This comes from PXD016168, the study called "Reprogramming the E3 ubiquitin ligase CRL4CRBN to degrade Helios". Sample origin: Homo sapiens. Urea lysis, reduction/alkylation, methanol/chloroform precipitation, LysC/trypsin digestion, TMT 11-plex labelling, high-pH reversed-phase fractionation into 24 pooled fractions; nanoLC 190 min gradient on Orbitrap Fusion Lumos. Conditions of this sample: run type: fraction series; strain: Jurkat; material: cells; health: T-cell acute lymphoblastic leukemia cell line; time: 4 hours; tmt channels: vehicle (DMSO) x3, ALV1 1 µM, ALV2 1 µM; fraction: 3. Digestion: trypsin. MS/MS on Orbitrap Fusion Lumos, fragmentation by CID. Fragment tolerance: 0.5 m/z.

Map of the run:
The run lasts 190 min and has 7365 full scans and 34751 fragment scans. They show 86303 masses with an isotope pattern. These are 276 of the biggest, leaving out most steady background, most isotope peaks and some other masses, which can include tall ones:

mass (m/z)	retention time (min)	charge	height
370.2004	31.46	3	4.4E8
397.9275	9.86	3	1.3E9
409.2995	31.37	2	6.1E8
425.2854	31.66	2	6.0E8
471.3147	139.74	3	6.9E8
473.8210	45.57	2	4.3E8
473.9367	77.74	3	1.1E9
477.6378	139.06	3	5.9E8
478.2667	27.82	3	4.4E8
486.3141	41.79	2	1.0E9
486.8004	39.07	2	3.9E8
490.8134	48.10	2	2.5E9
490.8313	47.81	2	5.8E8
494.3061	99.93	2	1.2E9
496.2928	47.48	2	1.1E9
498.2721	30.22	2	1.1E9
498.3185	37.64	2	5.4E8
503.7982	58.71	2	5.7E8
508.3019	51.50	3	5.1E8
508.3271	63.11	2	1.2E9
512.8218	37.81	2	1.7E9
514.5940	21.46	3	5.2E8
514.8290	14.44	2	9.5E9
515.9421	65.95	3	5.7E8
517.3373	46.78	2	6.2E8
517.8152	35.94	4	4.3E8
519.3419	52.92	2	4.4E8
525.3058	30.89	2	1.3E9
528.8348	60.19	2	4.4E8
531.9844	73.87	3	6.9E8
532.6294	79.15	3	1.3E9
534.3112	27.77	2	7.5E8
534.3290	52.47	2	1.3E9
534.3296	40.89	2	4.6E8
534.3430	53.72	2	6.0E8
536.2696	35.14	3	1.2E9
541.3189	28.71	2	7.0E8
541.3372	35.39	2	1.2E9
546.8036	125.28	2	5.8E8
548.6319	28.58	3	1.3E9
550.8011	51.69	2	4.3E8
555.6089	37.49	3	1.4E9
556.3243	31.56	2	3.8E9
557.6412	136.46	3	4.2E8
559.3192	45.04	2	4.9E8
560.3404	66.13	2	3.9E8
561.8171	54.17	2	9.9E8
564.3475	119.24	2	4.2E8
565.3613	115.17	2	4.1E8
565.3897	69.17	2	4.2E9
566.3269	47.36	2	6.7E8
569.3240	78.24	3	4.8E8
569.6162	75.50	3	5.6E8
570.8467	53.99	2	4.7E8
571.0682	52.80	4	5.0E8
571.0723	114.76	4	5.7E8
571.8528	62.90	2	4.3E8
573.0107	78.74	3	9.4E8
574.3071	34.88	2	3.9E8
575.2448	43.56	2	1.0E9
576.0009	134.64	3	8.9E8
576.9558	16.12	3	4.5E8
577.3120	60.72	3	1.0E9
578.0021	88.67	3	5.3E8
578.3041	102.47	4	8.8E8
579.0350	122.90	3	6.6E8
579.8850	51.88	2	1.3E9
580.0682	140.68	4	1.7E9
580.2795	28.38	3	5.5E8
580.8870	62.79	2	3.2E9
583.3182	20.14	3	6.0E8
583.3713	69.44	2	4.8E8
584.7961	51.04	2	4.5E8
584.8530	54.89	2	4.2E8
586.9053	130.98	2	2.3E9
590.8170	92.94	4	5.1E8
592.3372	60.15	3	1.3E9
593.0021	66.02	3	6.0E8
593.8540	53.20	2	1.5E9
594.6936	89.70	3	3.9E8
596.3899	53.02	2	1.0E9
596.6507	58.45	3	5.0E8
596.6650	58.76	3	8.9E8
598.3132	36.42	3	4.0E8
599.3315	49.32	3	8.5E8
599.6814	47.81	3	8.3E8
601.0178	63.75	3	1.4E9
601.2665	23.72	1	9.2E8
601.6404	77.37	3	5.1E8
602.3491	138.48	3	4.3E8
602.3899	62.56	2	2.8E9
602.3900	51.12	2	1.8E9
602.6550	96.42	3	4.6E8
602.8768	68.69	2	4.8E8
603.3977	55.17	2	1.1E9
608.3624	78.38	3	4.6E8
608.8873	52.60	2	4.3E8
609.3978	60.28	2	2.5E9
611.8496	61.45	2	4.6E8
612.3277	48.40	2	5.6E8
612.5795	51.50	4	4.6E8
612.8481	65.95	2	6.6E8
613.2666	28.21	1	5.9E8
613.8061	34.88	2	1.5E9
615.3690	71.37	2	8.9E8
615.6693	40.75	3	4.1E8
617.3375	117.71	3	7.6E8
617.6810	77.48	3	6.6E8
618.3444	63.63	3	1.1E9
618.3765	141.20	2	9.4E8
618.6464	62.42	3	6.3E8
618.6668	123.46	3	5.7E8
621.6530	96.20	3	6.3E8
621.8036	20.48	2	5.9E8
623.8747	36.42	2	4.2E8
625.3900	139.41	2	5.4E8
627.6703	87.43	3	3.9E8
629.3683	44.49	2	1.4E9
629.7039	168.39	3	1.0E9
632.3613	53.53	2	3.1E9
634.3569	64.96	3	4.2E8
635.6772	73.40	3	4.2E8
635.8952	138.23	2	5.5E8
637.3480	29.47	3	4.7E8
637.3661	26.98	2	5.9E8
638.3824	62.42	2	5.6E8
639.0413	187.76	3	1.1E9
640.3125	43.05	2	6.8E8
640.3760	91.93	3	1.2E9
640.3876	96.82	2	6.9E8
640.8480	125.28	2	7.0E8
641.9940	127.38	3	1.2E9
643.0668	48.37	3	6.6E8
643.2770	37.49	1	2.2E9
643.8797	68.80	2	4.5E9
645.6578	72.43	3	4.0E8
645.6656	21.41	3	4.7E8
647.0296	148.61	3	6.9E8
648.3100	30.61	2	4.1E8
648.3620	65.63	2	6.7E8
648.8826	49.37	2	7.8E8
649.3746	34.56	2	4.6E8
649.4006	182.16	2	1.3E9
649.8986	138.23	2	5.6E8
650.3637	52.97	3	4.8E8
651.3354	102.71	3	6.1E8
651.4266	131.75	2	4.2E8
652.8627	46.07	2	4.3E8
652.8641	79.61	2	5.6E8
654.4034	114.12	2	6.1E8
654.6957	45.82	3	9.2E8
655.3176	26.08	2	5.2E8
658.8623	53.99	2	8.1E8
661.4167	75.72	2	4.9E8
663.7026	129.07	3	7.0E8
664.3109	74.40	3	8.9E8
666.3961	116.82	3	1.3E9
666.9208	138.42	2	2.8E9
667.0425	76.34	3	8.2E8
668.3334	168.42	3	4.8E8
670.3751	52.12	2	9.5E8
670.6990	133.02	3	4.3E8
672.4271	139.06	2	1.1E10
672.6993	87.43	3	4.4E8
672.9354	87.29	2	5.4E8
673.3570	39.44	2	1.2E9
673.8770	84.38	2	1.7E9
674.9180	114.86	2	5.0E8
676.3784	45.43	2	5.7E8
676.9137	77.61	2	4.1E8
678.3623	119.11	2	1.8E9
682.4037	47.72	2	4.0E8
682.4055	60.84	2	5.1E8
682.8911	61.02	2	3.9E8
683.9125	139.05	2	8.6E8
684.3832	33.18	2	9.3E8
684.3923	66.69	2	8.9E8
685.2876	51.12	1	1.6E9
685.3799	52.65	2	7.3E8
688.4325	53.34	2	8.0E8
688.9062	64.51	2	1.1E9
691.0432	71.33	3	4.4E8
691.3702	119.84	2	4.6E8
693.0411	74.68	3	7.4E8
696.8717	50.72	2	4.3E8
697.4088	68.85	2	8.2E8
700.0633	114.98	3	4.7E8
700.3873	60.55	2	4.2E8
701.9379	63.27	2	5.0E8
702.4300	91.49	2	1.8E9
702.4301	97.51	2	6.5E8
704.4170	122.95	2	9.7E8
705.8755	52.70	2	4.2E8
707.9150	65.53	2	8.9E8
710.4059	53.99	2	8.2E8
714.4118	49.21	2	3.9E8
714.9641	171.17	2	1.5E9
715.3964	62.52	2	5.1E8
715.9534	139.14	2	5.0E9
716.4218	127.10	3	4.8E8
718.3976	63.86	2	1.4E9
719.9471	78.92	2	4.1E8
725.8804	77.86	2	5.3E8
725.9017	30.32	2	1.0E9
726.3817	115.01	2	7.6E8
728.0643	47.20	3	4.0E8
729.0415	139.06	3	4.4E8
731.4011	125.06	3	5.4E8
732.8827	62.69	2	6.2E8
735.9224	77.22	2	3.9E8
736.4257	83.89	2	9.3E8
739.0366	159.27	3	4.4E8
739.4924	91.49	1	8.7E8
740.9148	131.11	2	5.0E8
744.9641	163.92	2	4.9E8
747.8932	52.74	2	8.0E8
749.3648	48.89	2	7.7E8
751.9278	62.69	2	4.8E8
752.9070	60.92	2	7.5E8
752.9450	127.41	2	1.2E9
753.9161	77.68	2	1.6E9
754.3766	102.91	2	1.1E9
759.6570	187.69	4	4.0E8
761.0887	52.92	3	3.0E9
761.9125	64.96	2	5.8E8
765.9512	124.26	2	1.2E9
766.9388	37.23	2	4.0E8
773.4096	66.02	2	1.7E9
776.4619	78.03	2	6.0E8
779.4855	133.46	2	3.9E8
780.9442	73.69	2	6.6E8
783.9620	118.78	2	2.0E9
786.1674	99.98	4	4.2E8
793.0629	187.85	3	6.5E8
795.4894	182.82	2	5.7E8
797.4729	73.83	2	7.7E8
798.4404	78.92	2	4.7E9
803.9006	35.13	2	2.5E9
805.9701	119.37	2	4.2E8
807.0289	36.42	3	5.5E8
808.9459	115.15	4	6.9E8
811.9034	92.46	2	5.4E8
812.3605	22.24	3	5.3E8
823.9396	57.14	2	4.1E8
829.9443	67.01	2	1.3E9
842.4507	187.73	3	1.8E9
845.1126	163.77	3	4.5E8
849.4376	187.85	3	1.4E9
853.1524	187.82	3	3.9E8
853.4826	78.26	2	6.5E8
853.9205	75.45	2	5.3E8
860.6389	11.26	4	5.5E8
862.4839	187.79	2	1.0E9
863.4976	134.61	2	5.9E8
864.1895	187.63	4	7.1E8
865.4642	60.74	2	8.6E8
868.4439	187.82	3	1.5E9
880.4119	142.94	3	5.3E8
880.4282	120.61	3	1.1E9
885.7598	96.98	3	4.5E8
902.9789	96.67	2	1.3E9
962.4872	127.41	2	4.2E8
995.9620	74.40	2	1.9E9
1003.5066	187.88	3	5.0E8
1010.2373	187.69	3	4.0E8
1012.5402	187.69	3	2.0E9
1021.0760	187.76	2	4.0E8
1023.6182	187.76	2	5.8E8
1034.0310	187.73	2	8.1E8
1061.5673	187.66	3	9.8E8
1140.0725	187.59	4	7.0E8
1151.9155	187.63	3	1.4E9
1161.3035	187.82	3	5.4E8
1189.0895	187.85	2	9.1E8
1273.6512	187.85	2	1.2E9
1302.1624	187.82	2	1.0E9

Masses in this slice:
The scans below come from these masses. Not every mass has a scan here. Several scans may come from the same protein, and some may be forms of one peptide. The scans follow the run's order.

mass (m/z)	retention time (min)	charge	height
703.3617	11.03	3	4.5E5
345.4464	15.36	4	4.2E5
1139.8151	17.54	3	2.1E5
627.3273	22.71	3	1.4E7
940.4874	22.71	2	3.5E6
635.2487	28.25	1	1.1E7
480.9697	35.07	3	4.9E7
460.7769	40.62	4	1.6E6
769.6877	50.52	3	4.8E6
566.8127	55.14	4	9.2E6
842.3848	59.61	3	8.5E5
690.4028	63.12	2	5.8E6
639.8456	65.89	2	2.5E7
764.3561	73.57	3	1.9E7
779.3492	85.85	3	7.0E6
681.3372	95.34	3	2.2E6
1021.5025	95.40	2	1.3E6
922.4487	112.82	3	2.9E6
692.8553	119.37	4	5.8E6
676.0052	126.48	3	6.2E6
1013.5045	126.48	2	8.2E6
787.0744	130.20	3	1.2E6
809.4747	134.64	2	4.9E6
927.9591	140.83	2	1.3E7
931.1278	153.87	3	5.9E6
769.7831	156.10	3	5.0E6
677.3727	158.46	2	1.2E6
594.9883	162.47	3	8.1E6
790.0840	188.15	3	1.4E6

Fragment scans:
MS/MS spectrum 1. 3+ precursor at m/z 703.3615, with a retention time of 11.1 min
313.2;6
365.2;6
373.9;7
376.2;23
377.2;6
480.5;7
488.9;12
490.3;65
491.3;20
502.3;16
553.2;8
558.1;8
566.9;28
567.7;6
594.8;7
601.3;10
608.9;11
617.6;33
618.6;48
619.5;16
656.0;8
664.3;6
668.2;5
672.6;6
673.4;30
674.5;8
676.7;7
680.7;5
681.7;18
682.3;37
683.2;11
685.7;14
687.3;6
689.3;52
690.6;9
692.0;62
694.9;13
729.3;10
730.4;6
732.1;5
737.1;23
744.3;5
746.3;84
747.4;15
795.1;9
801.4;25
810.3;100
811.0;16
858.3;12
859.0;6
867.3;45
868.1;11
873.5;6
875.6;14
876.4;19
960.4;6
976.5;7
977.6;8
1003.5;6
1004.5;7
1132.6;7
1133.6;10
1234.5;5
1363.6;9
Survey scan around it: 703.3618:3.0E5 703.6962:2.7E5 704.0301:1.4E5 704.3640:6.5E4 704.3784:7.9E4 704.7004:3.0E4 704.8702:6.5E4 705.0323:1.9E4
ID: K[+229.1629]QEEQMETEQQNK[+229.1629]
Match probability: 85%
Close rivals: [+229.1629]-KQEEQMETEQQNK[+229.1629] 10%
Peaks accounted for, taking the likeliest candidate:
y4²⁺ 373.9
y1 376.2
y1+i 377.2
y6²⁺ 488.9
y2 490.3
y2+i 491.3
b6²⁺ 502.3
y7²⁺ 553.2
b7-H2O²⁺ or b7-NH3²⁺ 558.1
b7²⁺ 566.9
y3-NH3 601.3
b8²⁺ 617.6
y3 or y8²⁺ 618.6
b9²⁺ 681.7
y4-NH3 729.3
y4-NH3+i 730.4
b10-H2O²⁺ 737.1
b4 744.3
y4 746.3
b11²⁺ 810.3
b12²⁺ 867.3
y5 875.6
y12²⁺ 876.4
y6 976.5
b6 1003.5
b7 1132.6

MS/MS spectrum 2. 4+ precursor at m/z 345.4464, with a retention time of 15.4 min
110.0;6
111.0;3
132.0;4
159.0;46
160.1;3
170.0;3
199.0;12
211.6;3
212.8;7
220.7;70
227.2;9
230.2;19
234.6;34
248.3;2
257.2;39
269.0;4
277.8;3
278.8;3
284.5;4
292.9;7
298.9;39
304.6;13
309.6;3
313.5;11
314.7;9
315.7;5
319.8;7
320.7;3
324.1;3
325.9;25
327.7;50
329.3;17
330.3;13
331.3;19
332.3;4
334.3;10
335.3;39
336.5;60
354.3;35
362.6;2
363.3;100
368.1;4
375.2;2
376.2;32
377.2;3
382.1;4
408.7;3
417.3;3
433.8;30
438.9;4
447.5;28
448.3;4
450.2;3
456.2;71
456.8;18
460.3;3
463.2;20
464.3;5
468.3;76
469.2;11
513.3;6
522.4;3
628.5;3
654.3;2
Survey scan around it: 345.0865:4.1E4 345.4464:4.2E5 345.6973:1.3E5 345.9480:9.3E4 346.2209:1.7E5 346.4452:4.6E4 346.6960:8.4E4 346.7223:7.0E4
ID: [+229.1629]-THWPDHK[+229.1629]
Match probability: 99%
Peaks accounted for:
imm H 110.0
imm W 159.0
b2²⁺ 234.6
y2²⁺ 257.2
y5³⁺ 304.6
b3²⁺ 327.7
b1 331.3
b6³⁺ 335.3
y4²⁺ 363.3
y1 376.2
y1+i 377.2
b5²⁺ 433.8
b2-H2O 450.2
y5²⁺ 456.2
b2 468.3
b2+i 469.2
y2 513.3
y3 628.5
b3 654.3

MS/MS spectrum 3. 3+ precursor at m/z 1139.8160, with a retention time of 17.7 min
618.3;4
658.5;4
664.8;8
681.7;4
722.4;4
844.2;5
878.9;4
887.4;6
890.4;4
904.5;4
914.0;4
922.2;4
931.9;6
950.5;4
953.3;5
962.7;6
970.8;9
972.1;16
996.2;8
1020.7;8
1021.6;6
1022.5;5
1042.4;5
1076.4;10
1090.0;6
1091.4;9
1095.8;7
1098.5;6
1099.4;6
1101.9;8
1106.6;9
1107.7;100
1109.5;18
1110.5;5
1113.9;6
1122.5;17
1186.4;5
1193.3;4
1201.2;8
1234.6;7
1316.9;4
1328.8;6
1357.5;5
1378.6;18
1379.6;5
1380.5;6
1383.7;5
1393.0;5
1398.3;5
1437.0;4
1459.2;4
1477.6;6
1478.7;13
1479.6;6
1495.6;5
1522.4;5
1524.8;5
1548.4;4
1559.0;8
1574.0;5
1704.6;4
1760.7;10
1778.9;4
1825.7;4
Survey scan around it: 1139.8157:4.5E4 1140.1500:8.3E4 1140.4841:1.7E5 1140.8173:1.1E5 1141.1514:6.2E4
ID: [+229.1629]-GSQGGGGGGSSSSSVVS[+79.9663]SGGDEGYGTGGGGSSATSGGR
Match probability: 40%
Close rivals: [+229.1629]-GSQGGGGGGSSSSSVVSS[+79.9663]GGDEGYGTGGGGSSATSGGR 30%; anything else 30%
Peaks accounted for, taking the likeliest candidate:
y7-NH3 618.3
y16²⁺ 664.8
y8 722.4
y21²⁺ 887.4
b21-H3PO4²⁺ 931.9
y12 950.5
y22²⁺ 970.8
b21-H2O²⁺ 972.1
y23²⁺ 1020.7
y14-NH3 1091.4
b24-H3PO4²⁺ 1106.6
b26²⁺ 1234.6
b15 1378.6
b15+i 1379.6
b16 1477.6

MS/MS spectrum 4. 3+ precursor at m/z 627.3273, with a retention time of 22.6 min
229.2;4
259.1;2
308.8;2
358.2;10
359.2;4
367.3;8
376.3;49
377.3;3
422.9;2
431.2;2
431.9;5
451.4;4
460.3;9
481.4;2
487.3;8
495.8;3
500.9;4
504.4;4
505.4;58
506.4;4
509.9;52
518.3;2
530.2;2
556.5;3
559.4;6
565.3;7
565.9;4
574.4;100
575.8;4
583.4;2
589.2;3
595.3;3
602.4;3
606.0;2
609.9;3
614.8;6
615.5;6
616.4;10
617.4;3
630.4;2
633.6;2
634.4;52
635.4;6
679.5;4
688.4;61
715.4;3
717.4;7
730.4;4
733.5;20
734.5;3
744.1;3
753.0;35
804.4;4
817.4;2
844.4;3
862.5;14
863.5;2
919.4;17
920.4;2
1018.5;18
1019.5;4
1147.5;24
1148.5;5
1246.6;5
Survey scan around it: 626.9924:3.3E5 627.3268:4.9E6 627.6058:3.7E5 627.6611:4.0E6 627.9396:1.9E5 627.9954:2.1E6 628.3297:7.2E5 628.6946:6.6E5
ID: [+229.1629]-QSNASSDVEVEEK[+229.1629]
Match probability: 99%
Peaks accounted for:
b1 358.2
y4²⁺ 367.3
y1 376.3
y1+i 377.3
y5²⁺ 431.9
b7²⁺ 460.3
y2-H2O 487.3
y2 505.4
y2+i 506.4
b8²⁺ 509.9
b3 559.4
b9-H2O²⁺ 565.3
b9²⁺ 574.4
a4 602.4
b10-H2O²⁺ 614.8
y3-H2O 616.4
b4 630.4
y3 634.4
y3+i 635.4
b11²⁺ 688.4
y4-H2O 715.4
b5 717.4
y4 733.5
y4+i 734.5
b12²⁺ 753.0
b6 804.4
y5-H2O 844.4
y5 862.5
y5+i 863.5
b7 919.4
b7+i 920.4
b8 1018.5
b8+i 1019.5
b9 1147.5
b9+i 1148.5
b10 1246.6

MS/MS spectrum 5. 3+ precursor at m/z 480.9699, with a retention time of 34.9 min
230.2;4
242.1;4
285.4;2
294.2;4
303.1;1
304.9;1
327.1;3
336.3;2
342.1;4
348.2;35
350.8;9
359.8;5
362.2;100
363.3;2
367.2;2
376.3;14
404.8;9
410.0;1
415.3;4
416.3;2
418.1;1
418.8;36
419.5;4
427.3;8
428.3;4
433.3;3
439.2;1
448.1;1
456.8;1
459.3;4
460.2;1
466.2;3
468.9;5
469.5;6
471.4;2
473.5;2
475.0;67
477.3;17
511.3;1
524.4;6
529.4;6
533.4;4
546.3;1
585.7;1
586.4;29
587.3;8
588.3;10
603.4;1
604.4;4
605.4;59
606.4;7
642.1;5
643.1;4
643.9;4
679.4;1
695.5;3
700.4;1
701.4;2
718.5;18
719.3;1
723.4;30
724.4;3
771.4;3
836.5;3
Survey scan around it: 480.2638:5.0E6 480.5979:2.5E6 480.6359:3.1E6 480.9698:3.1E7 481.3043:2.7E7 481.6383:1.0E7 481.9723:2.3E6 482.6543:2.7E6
ID: [+229.1629]-SVIGHLQTK[+229.1629]
Match probability: 99%
Peaks accounted for:
y4-H2O²⁺ 350.8
y4²⁺ 359.8
b5²⁺ 362.2
y1 376.3
b6²⁺ 418.8
y2-H2O 459.3
y2-H2O+i 460.2
p-H2O³⁺ 475.0
y2 477.3
b3 529.4
b8²⁺ 533.4
b4 586.4
y3-NH3 588.3
y3 605.4
y3+i 606.4
y4 718.5
y4+i 719.3
b5 723.4
b5+i 724.4
b6 836.5

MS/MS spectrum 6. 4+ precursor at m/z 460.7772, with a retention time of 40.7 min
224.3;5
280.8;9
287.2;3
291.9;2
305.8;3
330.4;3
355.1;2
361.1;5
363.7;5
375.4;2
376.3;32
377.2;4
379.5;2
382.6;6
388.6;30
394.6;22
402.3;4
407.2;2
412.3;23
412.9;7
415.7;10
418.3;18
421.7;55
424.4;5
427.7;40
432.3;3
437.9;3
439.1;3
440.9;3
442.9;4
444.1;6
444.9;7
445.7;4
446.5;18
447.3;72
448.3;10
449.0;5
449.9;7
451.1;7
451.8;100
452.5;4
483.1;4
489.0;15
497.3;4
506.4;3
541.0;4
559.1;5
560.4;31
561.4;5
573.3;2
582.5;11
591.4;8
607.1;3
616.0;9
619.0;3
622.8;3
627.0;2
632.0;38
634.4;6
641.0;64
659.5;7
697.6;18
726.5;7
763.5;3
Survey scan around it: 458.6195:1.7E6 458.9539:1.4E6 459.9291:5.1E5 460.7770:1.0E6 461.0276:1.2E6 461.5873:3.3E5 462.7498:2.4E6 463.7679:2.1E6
ID: [+229.1629]-GHSVVFHSTVIAK[+229.1629]
Match probability: 99%
Peaks accounted for:
y3²⁺ 280.8
b1 287.2
y1 376.3
y1+i 377.2
b9³⁺ 394.6
b10³⁺ 427.7
y2 447.3
y2+i 448.3
y3 560.4
y3+i 561.4
b9-H2O²⁺ or a4 582.5
b9²⁺ 591.4
y9²⁺ 616.0
b10-H2O²⁺ 632.0
b10²⁺ 641.0
y4 659.5
b11²⁺ 697.6

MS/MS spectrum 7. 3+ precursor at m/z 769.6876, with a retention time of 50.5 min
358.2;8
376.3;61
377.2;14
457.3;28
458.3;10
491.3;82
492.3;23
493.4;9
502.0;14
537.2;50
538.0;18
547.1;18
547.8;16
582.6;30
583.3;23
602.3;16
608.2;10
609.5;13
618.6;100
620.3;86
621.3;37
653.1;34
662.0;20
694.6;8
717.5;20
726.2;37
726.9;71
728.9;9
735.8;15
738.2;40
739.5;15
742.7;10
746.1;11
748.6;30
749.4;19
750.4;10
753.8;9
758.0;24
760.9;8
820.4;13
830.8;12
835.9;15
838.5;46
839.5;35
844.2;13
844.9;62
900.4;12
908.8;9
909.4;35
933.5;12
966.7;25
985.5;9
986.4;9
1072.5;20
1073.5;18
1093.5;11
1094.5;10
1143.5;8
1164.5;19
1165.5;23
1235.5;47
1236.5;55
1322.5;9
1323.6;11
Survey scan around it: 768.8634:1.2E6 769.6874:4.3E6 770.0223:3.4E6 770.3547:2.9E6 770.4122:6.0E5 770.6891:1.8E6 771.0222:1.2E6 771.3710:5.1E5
ID: [+229.1629]-QVSC[+57.0215]DNC[+57.0215]AASM[+15.9949]AFEDK[+229.1629]
Match probability: 99%
Peaks accounted for:
y1 376.3
y1+i 377.2
b2 457.3
b2+i 458.3
y2 491.3
y2+i 492.3
b8²⁺ 582.6
y3-H2O 602.3
b9²⁺ 618.6
y3 620.3
y3+i 621.3
b10-H2O²⁺ 653.1
b10²⁺ 662.0
b11-H2O²⁺ 726.2
y5-H2O 820.4
y5 838.5
b14²⁺ 908.8
b6 933.5
y6 985.5
y7 1072.5
b7 1093.5
y8 1143.5
b8 1164.5
b9 1235.5
b10 1322.5

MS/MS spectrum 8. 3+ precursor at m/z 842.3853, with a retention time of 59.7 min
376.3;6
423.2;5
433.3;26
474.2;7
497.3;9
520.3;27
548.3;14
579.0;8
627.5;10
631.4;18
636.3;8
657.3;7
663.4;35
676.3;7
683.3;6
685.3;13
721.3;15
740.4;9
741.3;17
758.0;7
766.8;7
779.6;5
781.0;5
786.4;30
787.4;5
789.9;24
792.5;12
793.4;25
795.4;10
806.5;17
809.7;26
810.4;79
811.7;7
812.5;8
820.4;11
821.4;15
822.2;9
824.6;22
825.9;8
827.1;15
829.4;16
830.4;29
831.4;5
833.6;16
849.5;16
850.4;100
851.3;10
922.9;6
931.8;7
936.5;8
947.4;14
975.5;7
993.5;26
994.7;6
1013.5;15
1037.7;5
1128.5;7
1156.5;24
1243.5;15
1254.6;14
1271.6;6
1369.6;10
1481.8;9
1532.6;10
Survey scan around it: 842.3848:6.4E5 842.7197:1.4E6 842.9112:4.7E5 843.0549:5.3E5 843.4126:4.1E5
ID: [+229.1629]-NDM[+15.9949]DEPPPLDYGSGEDDGK[+229.1629]
Match probability: 99%
Peaks accounted for:
y1 376.3
y2 433.3
b6²⁺ 474.2
y8²⁺ 497.3
y3 548.3
y9²⁺ 579.0
y10²⁺ 636.3
y4 663.4
b10-H2O²⁺ 676.3
b10²⁺ 685.3
b4 721.3
y12²⁺ 741.3
b11-H2O²⁺ 758.0
b11²⁺ 766.8
y13-H2O²⁺ 781.0
b12-H2O²⁺ 786.4
y13²⁺ 789.9
y5 792.5
b12²⁺ 795.4
y14-H2O²⁺ 829.4
y6 849.5
b5 850.4
b5+i 851.3
b15-H2O²⁺ 922.9
b15²⁺ 931.8
y7 936.5
b6 947.4
y8-H2O 975.5
y8 993.5
y9 1156.5
b9 1254.6
y10 1271.6
b10 1369.6
y12 1481.8
b11 1532.6

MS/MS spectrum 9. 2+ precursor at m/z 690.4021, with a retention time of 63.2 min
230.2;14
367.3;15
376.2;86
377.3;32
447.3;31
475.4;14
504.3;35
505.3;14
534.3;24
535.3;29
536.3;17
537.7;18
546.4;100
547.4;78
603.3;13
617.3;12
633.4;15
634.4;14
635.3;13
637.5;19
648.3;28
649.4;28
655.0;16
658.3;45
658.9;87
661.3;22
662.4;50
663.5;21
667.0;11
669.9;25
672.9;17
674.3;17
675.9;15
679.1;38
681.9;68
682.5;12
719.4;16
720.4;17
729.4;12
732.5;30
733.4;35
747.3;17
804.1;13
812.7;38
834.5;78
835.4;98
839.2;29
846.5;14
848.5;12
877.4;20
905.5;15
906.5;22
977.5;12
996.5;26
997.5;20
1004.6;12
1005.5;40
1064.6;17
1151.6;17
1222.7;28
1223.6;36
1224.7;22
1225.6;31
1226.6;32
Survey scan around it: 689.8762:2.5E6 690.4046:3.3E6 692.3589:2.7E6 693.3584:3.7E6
ID: [+229.1629]-SSMIADAVK[+229.1629]
Match probability: 99%
Peaks accounted for:
a2 or y1 376.2
y2 475.4
b3 535.3
y3 546.4
b4 648.3
y4 661.3
b5 719.4
y5 732.5
b6 834.5
b7 905.5
b8 1004.6

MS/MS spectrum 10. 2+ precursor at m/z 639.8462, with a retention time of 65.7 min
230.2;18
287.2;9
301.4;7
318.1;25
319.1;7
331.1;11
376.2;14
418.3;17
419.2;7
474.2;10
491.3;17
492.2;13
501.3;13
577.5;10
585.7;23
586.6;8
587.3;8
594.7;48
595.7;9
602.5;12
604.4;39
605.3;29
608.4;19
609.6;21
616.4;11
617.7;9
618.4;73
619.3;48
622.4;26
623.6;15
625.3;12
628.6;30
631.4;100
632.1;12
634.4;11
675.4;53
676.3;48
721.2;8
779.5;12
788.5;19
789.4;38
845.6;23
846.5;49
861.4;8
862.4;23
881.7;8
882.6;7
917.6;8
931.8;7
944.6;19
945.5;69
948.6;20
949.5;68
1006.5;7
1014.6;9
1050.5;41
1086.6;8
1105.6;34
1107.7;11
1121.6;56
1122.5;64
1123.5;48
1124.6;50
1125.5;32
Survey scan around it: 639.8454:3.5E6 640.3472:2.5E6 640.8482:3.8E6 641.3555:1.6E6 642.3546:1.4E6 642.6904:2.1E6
ID: [+229.1629]-TSWALGVC[+57.0215]R
Match probability: 99%
Peaks accounted for:
y2-NH3 318.1
b1 331.1
b2 418.3
y4 491.3
y5-NH3 or b3-NH3 587.3
y5 or b3 604.4
y6 675.4
b5 788.5
b6 845.6
y7 861.4
b7 944.6
y8 948.6
b8-H2O 1086.6

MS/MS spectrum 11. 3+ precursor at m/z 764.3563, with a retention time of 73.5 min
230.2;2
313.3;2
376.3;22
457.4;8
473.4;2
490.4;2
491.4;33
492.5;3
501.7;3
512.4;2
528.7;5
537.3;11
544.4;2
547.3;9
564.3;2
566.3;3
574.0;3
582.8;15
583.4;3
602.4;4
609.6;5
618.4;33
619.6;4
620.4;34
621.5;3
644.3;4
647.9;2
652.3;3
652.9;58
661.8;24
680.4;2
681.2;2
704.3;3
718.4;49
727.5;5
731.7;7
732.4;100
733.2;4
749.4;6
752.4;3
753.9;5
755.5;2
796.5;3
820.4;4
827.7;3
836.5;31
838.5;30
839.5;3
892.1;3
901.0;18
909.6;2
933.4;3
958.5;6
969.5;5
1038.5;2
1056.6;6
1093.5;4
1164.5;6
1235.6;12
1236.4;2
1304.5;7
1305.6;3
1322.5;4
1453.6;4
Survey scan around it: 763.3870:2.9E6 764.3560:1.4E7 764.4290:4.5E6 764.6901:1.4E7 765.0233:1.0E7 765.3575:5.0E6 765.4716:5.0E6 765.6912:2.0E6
Against scan 7, the neutral mass is about 15.99 Da lighter. Recurring here: scan 7's b9, b9²⁺, b10, b10²⁺, y1, y2, y3 and y5. Moved by the same mass, divided by the ion's charge: scan 7's b14²⁺ to 901.0, y6 to 969.5, y7 to 1056.6.
ID: [+229.1629]-QVSC[+57.0215]DNC[+57.0215]AASMAFEDK[+229.1629]
Match probability: 99%
Peaks accounted for:
y1 376.3
b2 457.4
y2-H2O 473.4
y2 491.4
y2+i 492.5
b3 544.4
b7²⁺ 547.3
y8²⁺ 564.3
b8²⁺ 582.8
y3-H2O 602.4
b9²⁺ 618.4
y3 620.4
y3+i 621.5
b10-H2O²⁺ 652.9
b10²⁺ 661.8
b4 704.3
b11-H2O²⁺ 718.4
b11²⁺ 727.5
y4-H2O 749.4
b12-H2O²⁺ 753.9
y5-H2O 820.4
b13²⁺ 836.5
y5 838.5
y5+i 839.5
b14²⁺ 901.0
b6 933.4
y6 969.5
y7-H2O 1038.5
y7 1056.6
b7 1093.5
b8 1164.5
b9 1235.6
b9+i 1236.4
b10 1322.5
b11 1453.6

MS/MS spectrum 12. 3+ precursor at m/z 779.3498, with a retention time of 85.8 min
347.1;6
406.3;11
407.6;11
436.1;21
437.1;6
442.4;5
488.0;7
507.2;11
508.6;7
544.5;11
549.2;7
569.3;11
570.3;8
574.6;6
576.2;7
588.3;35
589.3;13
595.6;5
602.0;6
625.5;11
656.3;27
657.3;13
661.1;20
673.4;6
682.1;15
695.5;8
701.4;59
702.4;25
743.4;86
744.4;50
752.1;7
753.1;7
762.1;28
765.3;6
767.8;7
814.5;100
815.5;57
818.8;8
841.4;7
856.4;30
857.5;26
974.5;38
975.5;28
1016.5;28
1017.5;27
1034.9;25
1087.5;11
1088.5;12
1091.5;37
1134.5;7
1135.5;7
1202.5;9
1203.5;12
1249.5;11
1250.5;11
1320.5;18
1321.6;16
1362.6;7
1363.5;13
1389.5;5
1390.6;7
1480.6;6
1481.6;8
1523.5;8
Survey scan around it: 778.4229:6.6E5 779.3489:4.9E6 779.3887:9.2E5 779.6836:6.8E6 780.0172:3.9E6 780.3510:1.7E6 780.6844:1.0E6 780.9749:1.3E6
ID: [+229.1629]-DGGELLC[+57.0215]C[+57.0215]DAC[+57.0215]ISSYHIH
Match probability: 99%
Peaks accounted for:
y3 406.3
y9²⁺ 544.5
y4 569.3
b4 588.3
b4+i 589.3
y10²⁺ 602.0
b9²⁺ 625.5
y5 656.3
y5+i 657.3
b10²⁺ 661.1
y11²⁺ 682.1
b5 701.4
b5+i 702.4
y6 743.4
y6+i 744.4
y12²⁺ 762.1
b6 814.5
b6+i 815.5
y13²⁺ 818.8
y7 856.4
b7 974.5
b7+i 975.5
y8 1016.5
b16²⁺ 1034.9
y9 1087.5
b17²⁺ 1091.5
b8 1134.5
y10 1202.5
b9 1249.5
b9+i 1250.5
b10 1320.5
b10+i 1321.6
y11 1362.6
b11 1480.6

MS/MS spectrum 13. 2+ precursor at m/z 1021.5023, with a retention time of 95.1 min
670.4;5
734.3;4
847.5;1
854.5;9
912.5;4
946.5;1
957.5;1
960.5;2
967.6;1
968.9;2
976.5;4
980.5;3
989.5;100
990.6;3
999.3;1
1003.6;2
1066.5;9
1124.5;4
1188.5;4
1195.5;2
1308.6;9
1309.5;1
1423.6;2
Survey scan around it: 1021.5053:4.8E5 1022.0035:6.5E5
ID: [+229.1629]-M[+15.9949]ELDLEPDTSYGGTLR
Match probability: 90%
Peaks accounted for:
b4 734.3
y8 854.5
b6 976.5
y10 1066.5
b8 1188.5
y12 1308.6
y12+i 1309.5
y13 1423.6

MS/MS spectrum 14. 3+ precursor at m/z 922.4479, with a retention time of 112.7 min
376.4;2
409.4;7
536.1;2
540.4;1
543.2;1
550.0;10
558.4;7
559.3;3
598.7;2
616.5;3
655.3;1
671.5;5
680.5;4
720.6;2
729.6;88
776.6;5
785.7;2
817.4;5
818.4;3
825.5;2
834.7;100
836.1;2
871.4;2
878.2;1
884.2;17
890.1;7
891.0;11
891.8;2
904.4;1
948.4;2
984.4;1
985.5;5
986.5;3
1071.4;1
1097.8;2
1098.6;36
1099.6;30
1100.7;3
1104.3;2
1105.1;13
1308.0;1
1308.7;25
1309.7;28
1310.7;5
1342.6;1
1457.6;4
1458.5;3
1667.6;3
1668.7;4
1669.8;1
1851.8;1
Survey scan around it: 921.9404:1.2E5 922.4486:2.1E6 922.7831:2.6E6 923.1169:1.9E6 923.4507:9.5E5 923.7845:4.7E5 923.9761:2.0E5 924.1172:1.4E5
ID: [+229.1629]-QTVPSENIPLPEC[+57.0215]SS[+79.9663]PPSC[+57.0215]K[+229.1629]
Match probability: 85%
Close rivals: [+229.1629]-QTVPSENIPLPEC[+57.0215]S[+79.9663]SPPSC[+57.0215]K[+229.1629] 10%
Peaks accounted for, taking the likeliest candidate:
y5²⁺ 409.4
b8²⁺ 550.0
b3 558.4
b3+i 559.3
y10-H3PO4²⁺ 680.5
y10²⁺ 729.6
y5 817.4
y5+i 818.4
y12²⁺ 834.7
b6 871.4
p-H3PO4³⁺ 890.1
y13²⁺ 891.0
y6 984.4
b7 985.5
b7+i 986.5
y7 1071.4
b8 1098.6
b8+i 1099.6
b10 1308.7
y10 1457.6
y10+i 1458.5
y12 1667.6

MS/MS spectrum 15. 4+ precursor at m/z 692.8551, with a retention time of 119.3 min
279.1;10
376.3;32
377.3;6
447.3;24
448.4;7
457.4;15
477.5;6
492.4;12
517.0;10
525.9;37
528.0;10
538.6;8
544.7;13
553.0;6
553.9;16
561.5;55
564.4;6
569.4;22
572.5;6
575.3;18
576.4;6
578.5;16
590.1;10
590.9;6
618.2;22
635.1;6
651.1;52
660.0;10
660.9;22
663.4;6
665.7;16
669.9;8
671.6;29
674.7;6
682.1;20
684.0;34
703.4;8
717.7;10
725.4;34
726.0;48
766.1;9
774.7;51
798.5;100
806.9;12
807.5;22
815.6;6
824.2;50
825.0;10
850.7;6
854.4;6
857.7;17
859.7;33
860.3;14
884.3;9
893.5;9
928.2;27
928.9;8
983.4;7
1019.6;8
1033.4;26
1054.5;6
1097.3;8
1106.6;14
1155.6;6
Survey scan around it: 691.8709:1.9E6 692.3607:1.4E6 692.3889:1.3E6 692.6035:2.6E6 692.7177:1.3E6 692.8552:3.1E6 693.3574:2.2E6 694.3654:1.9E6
ID: [+229.1629]-DWC[+57.0215]YEATYSQLAHPIQQAK[+229.1629] isolated at M+1
Match probability: 98%
Peaks accounted for:
y1 376.3
y1+i 377.3
y2 447.3
y2+i 448.4
y6²⁺ 457.4
b5²⁺ 492.4
y7²⁺ 525.9
y12³⁺ 538.6
y8²⁺ 561.5
y3 575.3
y3+i 576.4
y9²⁺ 618.2
a3 663.4
y10²⁺ 682.1
y11²⁺ 725.4
y5-H2O 798.5
y12²⁺ 806.9
b11²⁺ 824.2
b4 854.4
y13²⁺ 857.7
b12²⁺ 859.7
b13²⁺ 928.2
b5 983.4
b15²⁺ or y7-NH3 1033.4
b6 1054.5
b16²⁺ 1097.3
b7 1155.6

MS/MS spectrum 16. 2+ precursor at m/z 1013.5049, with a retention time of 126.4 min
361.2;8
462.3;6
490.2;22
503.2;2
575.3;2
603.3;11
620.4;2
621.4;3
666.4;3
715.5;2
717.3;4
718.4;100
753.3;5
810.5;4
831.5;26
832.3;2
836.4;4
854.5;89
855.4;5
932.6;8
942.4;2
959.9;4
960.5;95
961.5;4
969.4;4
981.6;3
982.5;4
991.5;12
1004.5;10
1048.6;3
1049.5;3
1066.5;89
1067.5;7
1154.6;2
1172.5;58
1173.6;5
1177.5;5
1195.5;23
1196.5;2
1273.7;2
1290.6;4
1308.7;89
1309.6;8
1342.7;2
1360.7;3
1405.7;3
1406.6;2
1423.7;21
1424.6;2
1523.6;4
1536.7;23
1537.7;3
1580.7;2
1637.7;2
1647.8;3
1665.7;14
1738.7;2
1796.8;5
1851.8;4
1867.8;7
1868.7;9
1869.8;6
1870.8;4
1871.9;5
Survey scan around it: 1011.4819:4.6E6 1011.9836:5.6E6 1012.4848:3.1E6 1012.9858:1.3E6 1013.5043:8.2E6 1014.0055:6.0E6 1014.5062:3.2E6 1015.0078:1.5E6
Against scan 13, the neutral mass is about 15.99 Da lighter. The peaks in common include scan 13's y8, y10, y12 and y13. Moved by the same mass: scan 13's b4 to 718.4, b6 to 960.5, b8 to 1172.5.
ID: [+229.1629]-MELDLEPDTSYGGTLR
Match probability: 99%
Peaks accounted for:
b1 361.2
a2 462.3
b2 490.2
y5 503.2
a3 575.3
b3 603.3
y6 666.4
b4 718.4
y7 753.3
b5 831.5
b5+i 832.3
y8-H2O 836.4
y8 854.5
y8+i 855.4
a6 932.6
b6-H2O 942.4
b6 960.5
b6+i 961.5
y9 969.4
p-H2O²⁺ 1004.5
y10-H2O 1048.6
y10 1066.5
y10+i 1067.5
b8-H2O 1154.6
b8 1172.5
b8+i 1173.6
y11-H2O 1177.5
y11 1195.5
y11+i 1196.5
b9 1273.7
y12-H2O 1290.6
y12 1308.7
y12+i 1309.6
b10-H2O 1342.7
b10 1360.7
y13-H2O 1405.7
y13 1423.7
y13+i 1424.6
b11 1523.6
y14 1536.7
y14+i 1537.7
b12 1580.7
b13 1637.7
y15-H2O 1647.8
y15 1665.7
b14 1738.7
b15 1851.8

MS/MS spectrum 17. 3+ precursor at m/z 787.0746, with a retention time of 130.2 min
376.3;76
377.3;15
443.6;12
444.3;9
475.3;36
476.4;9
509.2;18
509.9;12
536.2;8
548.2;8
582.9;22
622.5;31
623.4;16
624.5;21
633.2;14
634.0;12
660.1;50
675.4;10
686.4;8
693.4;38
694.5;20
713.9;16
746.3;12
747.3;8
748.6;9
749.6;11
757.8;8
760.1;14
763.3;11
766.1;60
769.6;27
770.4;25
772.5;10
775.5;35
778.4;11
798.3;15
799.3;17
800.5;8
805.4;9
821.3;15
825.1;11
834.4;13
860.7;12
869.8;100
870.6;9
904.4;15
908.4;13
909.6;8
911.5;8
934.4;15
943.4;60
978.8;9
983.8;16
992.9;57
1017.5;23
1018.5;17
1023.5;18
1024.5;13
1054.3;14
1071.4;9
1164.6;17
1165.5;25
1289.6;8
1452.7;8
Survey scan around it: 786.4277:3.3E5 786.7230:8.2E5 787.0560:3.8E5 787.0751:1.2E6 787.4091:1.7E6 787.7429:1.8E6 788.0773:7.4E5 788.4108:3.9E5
ID: [+229.1629]-DQAMASALFTADSQAM[+15.9949]VK[+229.1629]
Match probability: 99%
Peaks accounted for:
y1 376.3
y1+i 377.3
y2 475.3
y2+i 476.4
y8²⁺ 548.2
b9²⁺ 582.9
y3 622.5
y3+i 623.4
b10-H2O²⁺ 624.5
b11-H2O²⁺ 660.1
b4 or y4-H2O 675.4
y4 693.4
y4+i 694.5
b5 746.3
a6 805.4
b14-H2O²⁺ 825.1
b15²⁺ 869.8
b7 904.4
y15²⁺ or y6 908.4
b16²⁺ 943.4
b17²⁺ 992.9
b8 1017.5
b8+i 1018.5
y7 1023.5
y7+i 1024.5
b9 1164.6

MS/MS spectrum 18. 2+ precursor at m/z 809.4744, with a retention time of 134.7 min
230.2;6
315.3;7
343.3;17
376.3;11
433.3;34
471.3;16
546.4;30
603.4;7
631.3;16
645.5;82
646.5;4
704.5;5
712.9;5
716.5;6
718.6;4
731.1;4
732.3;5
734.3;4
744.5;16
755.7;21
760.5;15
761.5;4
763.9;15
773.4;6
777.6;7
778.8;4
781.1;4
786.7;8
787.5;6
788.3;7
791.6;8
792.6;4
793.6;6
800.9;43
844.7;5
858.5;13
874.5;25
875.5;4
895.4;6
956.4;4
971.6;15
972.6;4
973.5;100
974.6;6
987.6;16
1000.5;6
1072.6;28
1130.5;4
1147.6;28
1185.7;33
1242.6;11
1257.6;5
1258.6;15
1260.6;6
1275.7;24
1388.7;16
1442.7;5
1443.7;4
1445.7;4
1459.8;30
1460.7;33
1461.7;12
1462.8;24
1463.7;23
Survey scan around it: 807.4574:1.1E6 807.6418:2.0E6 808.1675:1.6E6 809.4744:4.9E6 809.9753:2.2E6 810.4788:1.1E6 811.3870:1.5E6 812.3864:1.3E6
ID: [+229.1629]-LQC[+57.0215]LNDVLGK[+229.1629]
Match probability: 99%
Peaks accounted for:
a1 315.3
b1 343.3
y1 376.3
y2 433.3
b2 471.3
y3 546.4
a3 603.4
b3 631.3
y4 645.5
y4+i 646.5
a4 716.5
b4 744.5
y5 760.5
y5+i 761.5
p-H2O²⁺ 800.9
b5 858.5
y6 874.5
y6+i 875.5
b6-NH3 956.4
b6 973.5
b6+i 974.6
y7 987.6
b7 1072.6
y8-NH3 1130.5
y8 1147.6
b8 1185.7
b9 1242.6
y9-H2O 1257.6
y9-NH3 1258.6
y9 1275.7

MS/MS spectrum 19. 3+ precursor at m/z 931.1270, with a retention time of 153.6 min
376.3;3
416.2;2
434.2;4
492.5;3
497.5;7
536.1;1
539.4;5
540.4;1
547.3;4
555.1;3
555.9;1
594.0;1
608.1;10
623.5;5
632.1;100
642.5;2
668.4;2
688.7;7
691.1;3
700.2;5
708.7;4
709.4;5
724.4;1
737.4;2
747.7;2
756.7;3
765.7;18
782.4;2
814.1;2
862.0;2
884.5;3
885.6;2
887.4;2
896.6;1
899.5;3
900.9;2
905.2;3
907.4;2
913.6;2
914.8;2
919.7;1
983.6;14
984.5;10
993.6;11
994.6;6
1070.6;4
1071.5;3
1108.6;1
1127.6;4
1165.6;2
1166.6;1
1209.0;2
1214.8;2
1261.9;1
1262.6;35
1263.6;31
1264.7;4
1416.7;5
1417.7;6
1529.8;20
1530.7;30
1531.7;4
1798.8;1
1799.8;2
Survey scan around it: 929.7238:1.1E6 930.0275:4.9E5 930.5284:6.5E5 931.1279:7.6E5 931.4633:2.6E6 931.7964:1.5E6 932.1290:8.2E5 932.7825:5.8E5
ID: [+229.1629]-YMVNFVSGSSDIPGDPNNEYK[+229.1629]
Match probability: 99%
Peaks accounted for:
y1 376.3
y6²⁺ 497.5
y2 539.4
y2+i 540.4
b9²⁺ 608.1
b3 623.5
y9²⁺ 632.1
b10-H2O²⁺ 642.5
y3 668.4
b4 737.4
b12²⁺ 765.7
y4 782.4
b13²⁺ 814.1
b5 884.5
b5+i 885.6
y15²⁺ 905.2
b6 983.6
b6+i 984.5
y6 993.6
y6+i 994.6
b7 1070.6
b7+i 1071.5
y7 1108.6
b8 1127.6
y9 1262.6
y9+i 1263.6
b11 1416.7
b12 1529.8

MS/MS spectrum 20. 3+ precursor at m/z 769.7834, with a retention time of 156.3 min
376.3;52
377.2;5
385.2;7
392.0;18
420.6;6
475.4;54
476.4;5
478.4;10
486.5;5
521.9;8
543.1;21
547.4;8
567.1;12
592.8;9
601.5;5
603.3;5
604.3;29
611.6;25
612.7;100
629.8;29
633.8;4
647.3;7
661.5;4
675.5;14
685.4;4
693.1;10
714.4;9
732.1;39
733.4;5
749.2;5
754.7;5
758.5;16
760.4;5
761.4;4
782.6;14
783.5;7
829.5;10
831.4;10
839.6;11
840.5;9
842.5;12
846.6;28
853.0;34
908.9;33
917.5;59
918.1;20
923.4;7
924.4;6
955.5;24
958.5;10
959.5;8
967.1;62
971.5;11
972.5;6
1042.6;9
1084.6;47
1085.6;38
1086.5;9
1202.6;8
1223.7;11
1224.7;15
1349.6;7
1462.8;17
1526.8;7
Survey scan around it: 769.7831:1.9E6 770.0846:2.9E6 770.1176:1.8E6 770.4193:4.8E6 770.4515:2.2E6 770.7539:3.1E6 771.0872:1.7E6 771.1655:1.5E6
ID: [+229.1629]-TLNIN[+0.9840]GQIPTGEGPPLVK[+229.1629]
Match probability: 65%
Close rivals: [+229.1629]-TLNINGQ[+0.9840]IPTGEGPPLVK[+229.1629] 20%; [+229.1629]-TLN[+0.9840]INGQIPTGEGPPLVK[+229.1629] 10%
Peaks accounted for, taking the likeliest candidate:
y1 376.3
y1+i 377.2
y5²⁺ 392.0
y6²⁺ 420.6
y2 475.4
y2+i 476.4
b8²⁺ 543.1
y10-H2O²⁺ 603.3
y10²⁺ 612.7
b11-H2O²⁺ 661.5
y4 685.4
y12²⁺ 733.4
a5 758.5
y5 782.6
y5+i 783.5
y6 839.6
b16²⁺ 917.5
b7 971.5
b7+i 972.5
b8 1084.6
b8+i 1085.6
y10 1223.7

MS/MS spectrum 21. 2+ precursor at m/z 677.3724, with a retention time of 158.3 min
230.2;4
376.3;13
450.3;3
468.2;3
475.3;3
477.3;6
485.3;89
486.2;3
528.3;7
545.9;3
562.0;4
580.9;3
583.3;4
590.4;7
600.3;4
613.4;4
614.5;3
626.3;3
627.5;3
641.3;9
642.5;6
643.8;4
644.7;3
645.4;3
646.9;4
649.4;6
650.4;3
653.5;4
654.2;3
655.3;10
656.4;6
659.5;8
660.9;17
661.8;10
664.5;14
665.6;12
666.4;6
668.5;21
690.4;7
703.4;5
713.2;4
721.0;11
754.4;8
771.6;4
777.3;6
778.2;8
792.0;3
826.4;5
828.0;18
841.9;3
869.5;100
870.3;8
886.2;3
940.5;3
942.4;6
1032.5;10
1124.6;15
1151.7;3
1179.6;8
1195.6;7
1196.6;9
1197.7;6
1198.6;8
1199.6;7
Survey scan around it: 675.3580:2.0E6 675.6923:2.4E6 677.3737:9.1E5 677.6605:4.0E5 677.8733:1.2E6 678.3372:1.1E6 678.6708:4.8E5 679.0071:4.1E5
ID: [+229.1629]-PSNILDYFR
Match probability: 99%
Peaks accounted for:
y3-NH3 468.2
y3 485.3
y3+i 486.2
b3 528.3
y4 600.3
a4 613.4
b4 641.3
p-H2O²⁺ 668.5
b5 754.4
y6 826.4
b6 869.5
b6+i 870.3
y7 940.5
b7 1032.5
b8 1179.6

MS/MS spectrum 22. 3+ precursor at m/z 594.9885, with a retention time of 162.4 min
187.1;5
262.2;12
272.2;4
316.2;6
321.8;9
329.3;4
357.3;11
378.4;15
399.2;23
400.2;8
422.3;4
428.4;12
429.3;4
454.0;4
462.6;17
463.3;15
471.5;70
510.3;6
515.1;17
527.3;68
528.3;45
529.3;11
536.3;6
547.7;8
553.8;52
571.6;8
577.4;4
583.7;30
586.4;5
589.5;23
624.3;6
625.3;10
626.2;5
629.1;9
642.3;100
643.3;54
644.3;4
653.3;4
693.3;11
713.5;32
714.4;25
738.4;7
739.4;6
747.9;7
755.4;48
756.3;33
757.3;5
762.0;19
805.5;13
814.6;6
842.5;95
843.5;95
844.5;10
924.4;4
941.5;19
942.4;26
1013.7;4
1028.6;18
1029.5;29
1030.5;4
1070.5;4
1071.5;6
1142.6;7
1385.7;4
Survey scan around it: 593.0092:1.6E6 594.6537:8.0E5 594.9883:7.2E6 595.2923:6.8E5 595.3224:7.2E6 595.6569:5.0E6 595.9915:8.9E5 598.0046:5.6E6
ID: [+229.1629]-VVVWEWLNEHSR
Match probability: 99%
Peaks accounted for:
y2 262.2
y5²⁺ 321.8
b1 329.3
b4²⁺ 357.3
y6²⁺ 378.4
y3 399.2
y3+i 400.2
b2 428.4
b2+i 429.3
y7²⁺ 471.5
b6²⁺ 515.1
b3 527.3
b7²⁺ 571.6
y5-H2O 624.3
y5-NH3 625.3
y5-NH3+i 626.2
y9²⁺ 629.1
y5 642.3
y5+i 643.3
b9²⁺ 693.3
b4 713.5
y6-NH3 738.4
y6 755.4
a5 814.6
b5 842.5
y7-NH3 924.4
y7 941.5
b6 1028.6
y8 1070.5

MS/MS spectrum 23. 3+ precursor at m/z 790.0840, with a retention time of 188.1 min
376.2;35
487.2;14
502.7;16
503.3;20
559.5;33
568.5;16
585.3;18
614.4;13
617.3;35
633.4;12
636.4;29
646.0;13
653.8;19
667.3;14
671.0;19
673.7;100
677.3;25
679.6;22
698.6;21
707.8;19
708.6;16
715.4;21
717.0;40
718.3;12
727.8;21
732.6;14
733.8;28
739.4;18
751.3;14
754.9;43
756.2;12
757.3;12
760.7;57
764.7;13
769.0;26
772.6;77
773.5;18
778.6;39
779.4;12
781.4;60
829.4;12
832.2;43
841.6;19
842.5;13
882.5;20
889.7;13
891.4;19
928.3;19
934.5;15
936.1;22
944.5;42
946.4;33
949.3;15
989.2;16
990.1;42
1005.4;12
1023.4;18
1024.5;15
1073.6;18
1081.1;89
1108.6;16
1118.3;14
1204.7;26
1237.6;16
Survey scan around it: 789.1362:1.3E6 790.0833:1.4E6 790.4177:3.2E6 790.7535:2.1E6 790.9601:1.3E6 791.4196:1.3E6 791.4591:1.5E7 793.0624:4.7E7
ID: [+229.1629]-LGSAADFLLDISETDLSSLTA
Match probability: 60%
Close rivals: anything else 40%
Peaks accounted for:
b3 487.2
b10²⁺ 617.3
b11²⁺ 673.7
b12²⁺ 717.0
b13-H2O²⁺ 772.6
b13²⁺ 781.4
b14²⁺ 832.2
b15²⁺ 889.7
b7 891.4
b16²⁺ 946.4
y10 1023.4

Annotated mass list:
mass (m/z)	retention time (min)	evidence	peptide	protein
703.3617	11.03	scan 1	K[+229.1629]QEEQMETEQQNK[+229.1629] (site uncertain)	PSIP1
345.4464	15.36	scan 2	[+229.1629]-THWPDHK[+229.1629]	USP19
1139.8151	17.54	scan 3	[+229.1629]-GSQGGGGGGSSSSSVVS[+79.9663]SGGDEGYGTGGGGSSATSGGR (only a guess)	AEBP2, if the peptide is right
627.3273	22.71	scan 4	[+229.1629]-QSNASSDVEVEEK[+229.1629]	PSIP1
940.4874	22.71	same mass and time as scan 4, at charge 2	[+229.1629]-QSNASSDVEVEEK[+229.1629]	PSIP1
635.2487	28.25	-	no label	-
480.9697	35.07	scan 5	[+229.1629]-SVIGHLQTK[+229.1629]	IDH3B
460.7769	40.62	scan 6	[+229.1629]-GHSVVFHSTVIAK[+229.1629]	AEBP2
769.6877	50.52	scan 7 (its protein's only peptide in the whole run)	[+229.1629]-QVSC[+57.0215]DNC[+57.0215]AASM[+15.9949]AFEDK[+229.1629]	TRAF6 (rests on one peptide)
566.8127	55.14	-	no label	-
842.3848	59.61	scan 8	[+229.1629]-NDM[+15.9949]DEPPPLDYGSGEDDGK[+229.1629]	CHD3
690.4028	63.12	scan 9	[+229.1629]-SSMIADAVK[+229.1629]	IDH3B
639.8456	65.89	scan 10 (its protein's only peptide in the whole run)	[+229.1629]-TSWALGVC[+57.0215]R	TRIM11 (rests on one peptide)
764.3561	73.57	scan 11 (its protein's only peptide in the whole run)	[+229.1629]-QVSC[+57.0215]DNC[+57.0215]AASMAFEDK[+229.1629]	TRAF6 (rests on one peptide)
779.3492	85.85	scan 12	[+229.1629]-DGGELLC[+57.0215]C[+57.0215]DAC[+57.0215]ISSYHIH	CHD3
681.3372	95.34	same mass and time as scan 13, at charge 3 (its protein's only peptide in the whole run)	[+229.1629]-M[+15.9949]ELDLEPDTSYGGTLR	PABIR2 (rests on one peptide)
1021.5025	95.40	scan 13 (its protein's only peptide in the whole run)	[+229.1629]-M[+15.9949]ELDLEPDTSYGGTLR	PABIR2 (rests on one peptide)
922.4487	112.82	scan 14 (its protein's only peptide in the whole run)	[+229.1629]-QTVPSENIPLPEC[+57.0215]SS[+79.9663]PPSC[+57.0215]K[+229.1629] (site uncertain)	BARD1 (rests on one peptide)
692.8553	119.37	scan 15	[+229.1629]-DWC[+57.0215]YEATYSQLAHPIQQAK[+229.1629] isolated at M+1	TIMM44
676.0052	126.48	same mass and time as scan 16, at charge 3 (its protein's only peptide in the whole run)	[+229.1629]-MELDLEPDTSYGGTLR	PABIR2 (rests on one peptide)
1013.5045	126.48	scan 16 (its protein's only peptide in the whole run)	[+229.1629]-MELDLEPDTSYGGTLR	PABIR2 (rests on one peptide)
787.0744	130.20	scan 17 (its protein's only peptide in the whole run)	[+229.1629]-DQAMASALFTADSQAM[+15.9949]VK[+229.1629]	ZKSCAN1 (rests on one peptide)
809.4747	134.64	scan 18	[+229.1629]-LQC[+57.0215]LNDVLGK[+229.1629]	ATAD5
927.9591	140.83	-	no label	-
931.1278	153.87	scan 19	[+229.1629]-YMVNFVSGSSDIPGDPNNEYK[+229.1629]	SAMD9
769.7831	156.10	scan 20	[+229.1629]-TLNIN[+0.9840]GQIPTGEGPPLVK[+229.1629] (site uncertain)	EPB41
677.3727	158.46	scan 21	[+229.1629]-PSNILDYFR	ATAD5
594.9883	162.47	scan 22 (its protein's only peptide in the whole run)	[+229.1629]-VVVWEWLNEHSR	DTX1 (rests on one peptide)
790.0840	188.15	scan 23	[+229.1629]-LGSAADFLLDISETDLSSLTA (uncertain)	FLNB, if the peptide is right

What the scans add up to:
- Scans 1 and 4: 2 peptides of PC4 and SFRS1-interacting protein (PSIP1, O75475). These scans cover residues 101-113 and 317-329 of its 530 residues.
- Scans 5 and 9: 2 peptides of Isocitrate dehydrogenase [NAD] subunit beta, mitochondrial (IDH3B, O43837). These scans cover residues 342-350 and 375-383 of its 385 residues.
- Scans 8 and 12: 2 peptides of Chromodomain-helicase-DNA-binding protein 3 (CHD3, Q12873). These scans cover residues 464-481 and 585-603 of its 2000 residues.
- Scans 18 and 21: 2 peptides of ATPase family AAA domain-containing protein 5 (ATAD5, Q96QE3). These scans cover residues 59-67 and 770-779 of its 1844 residues.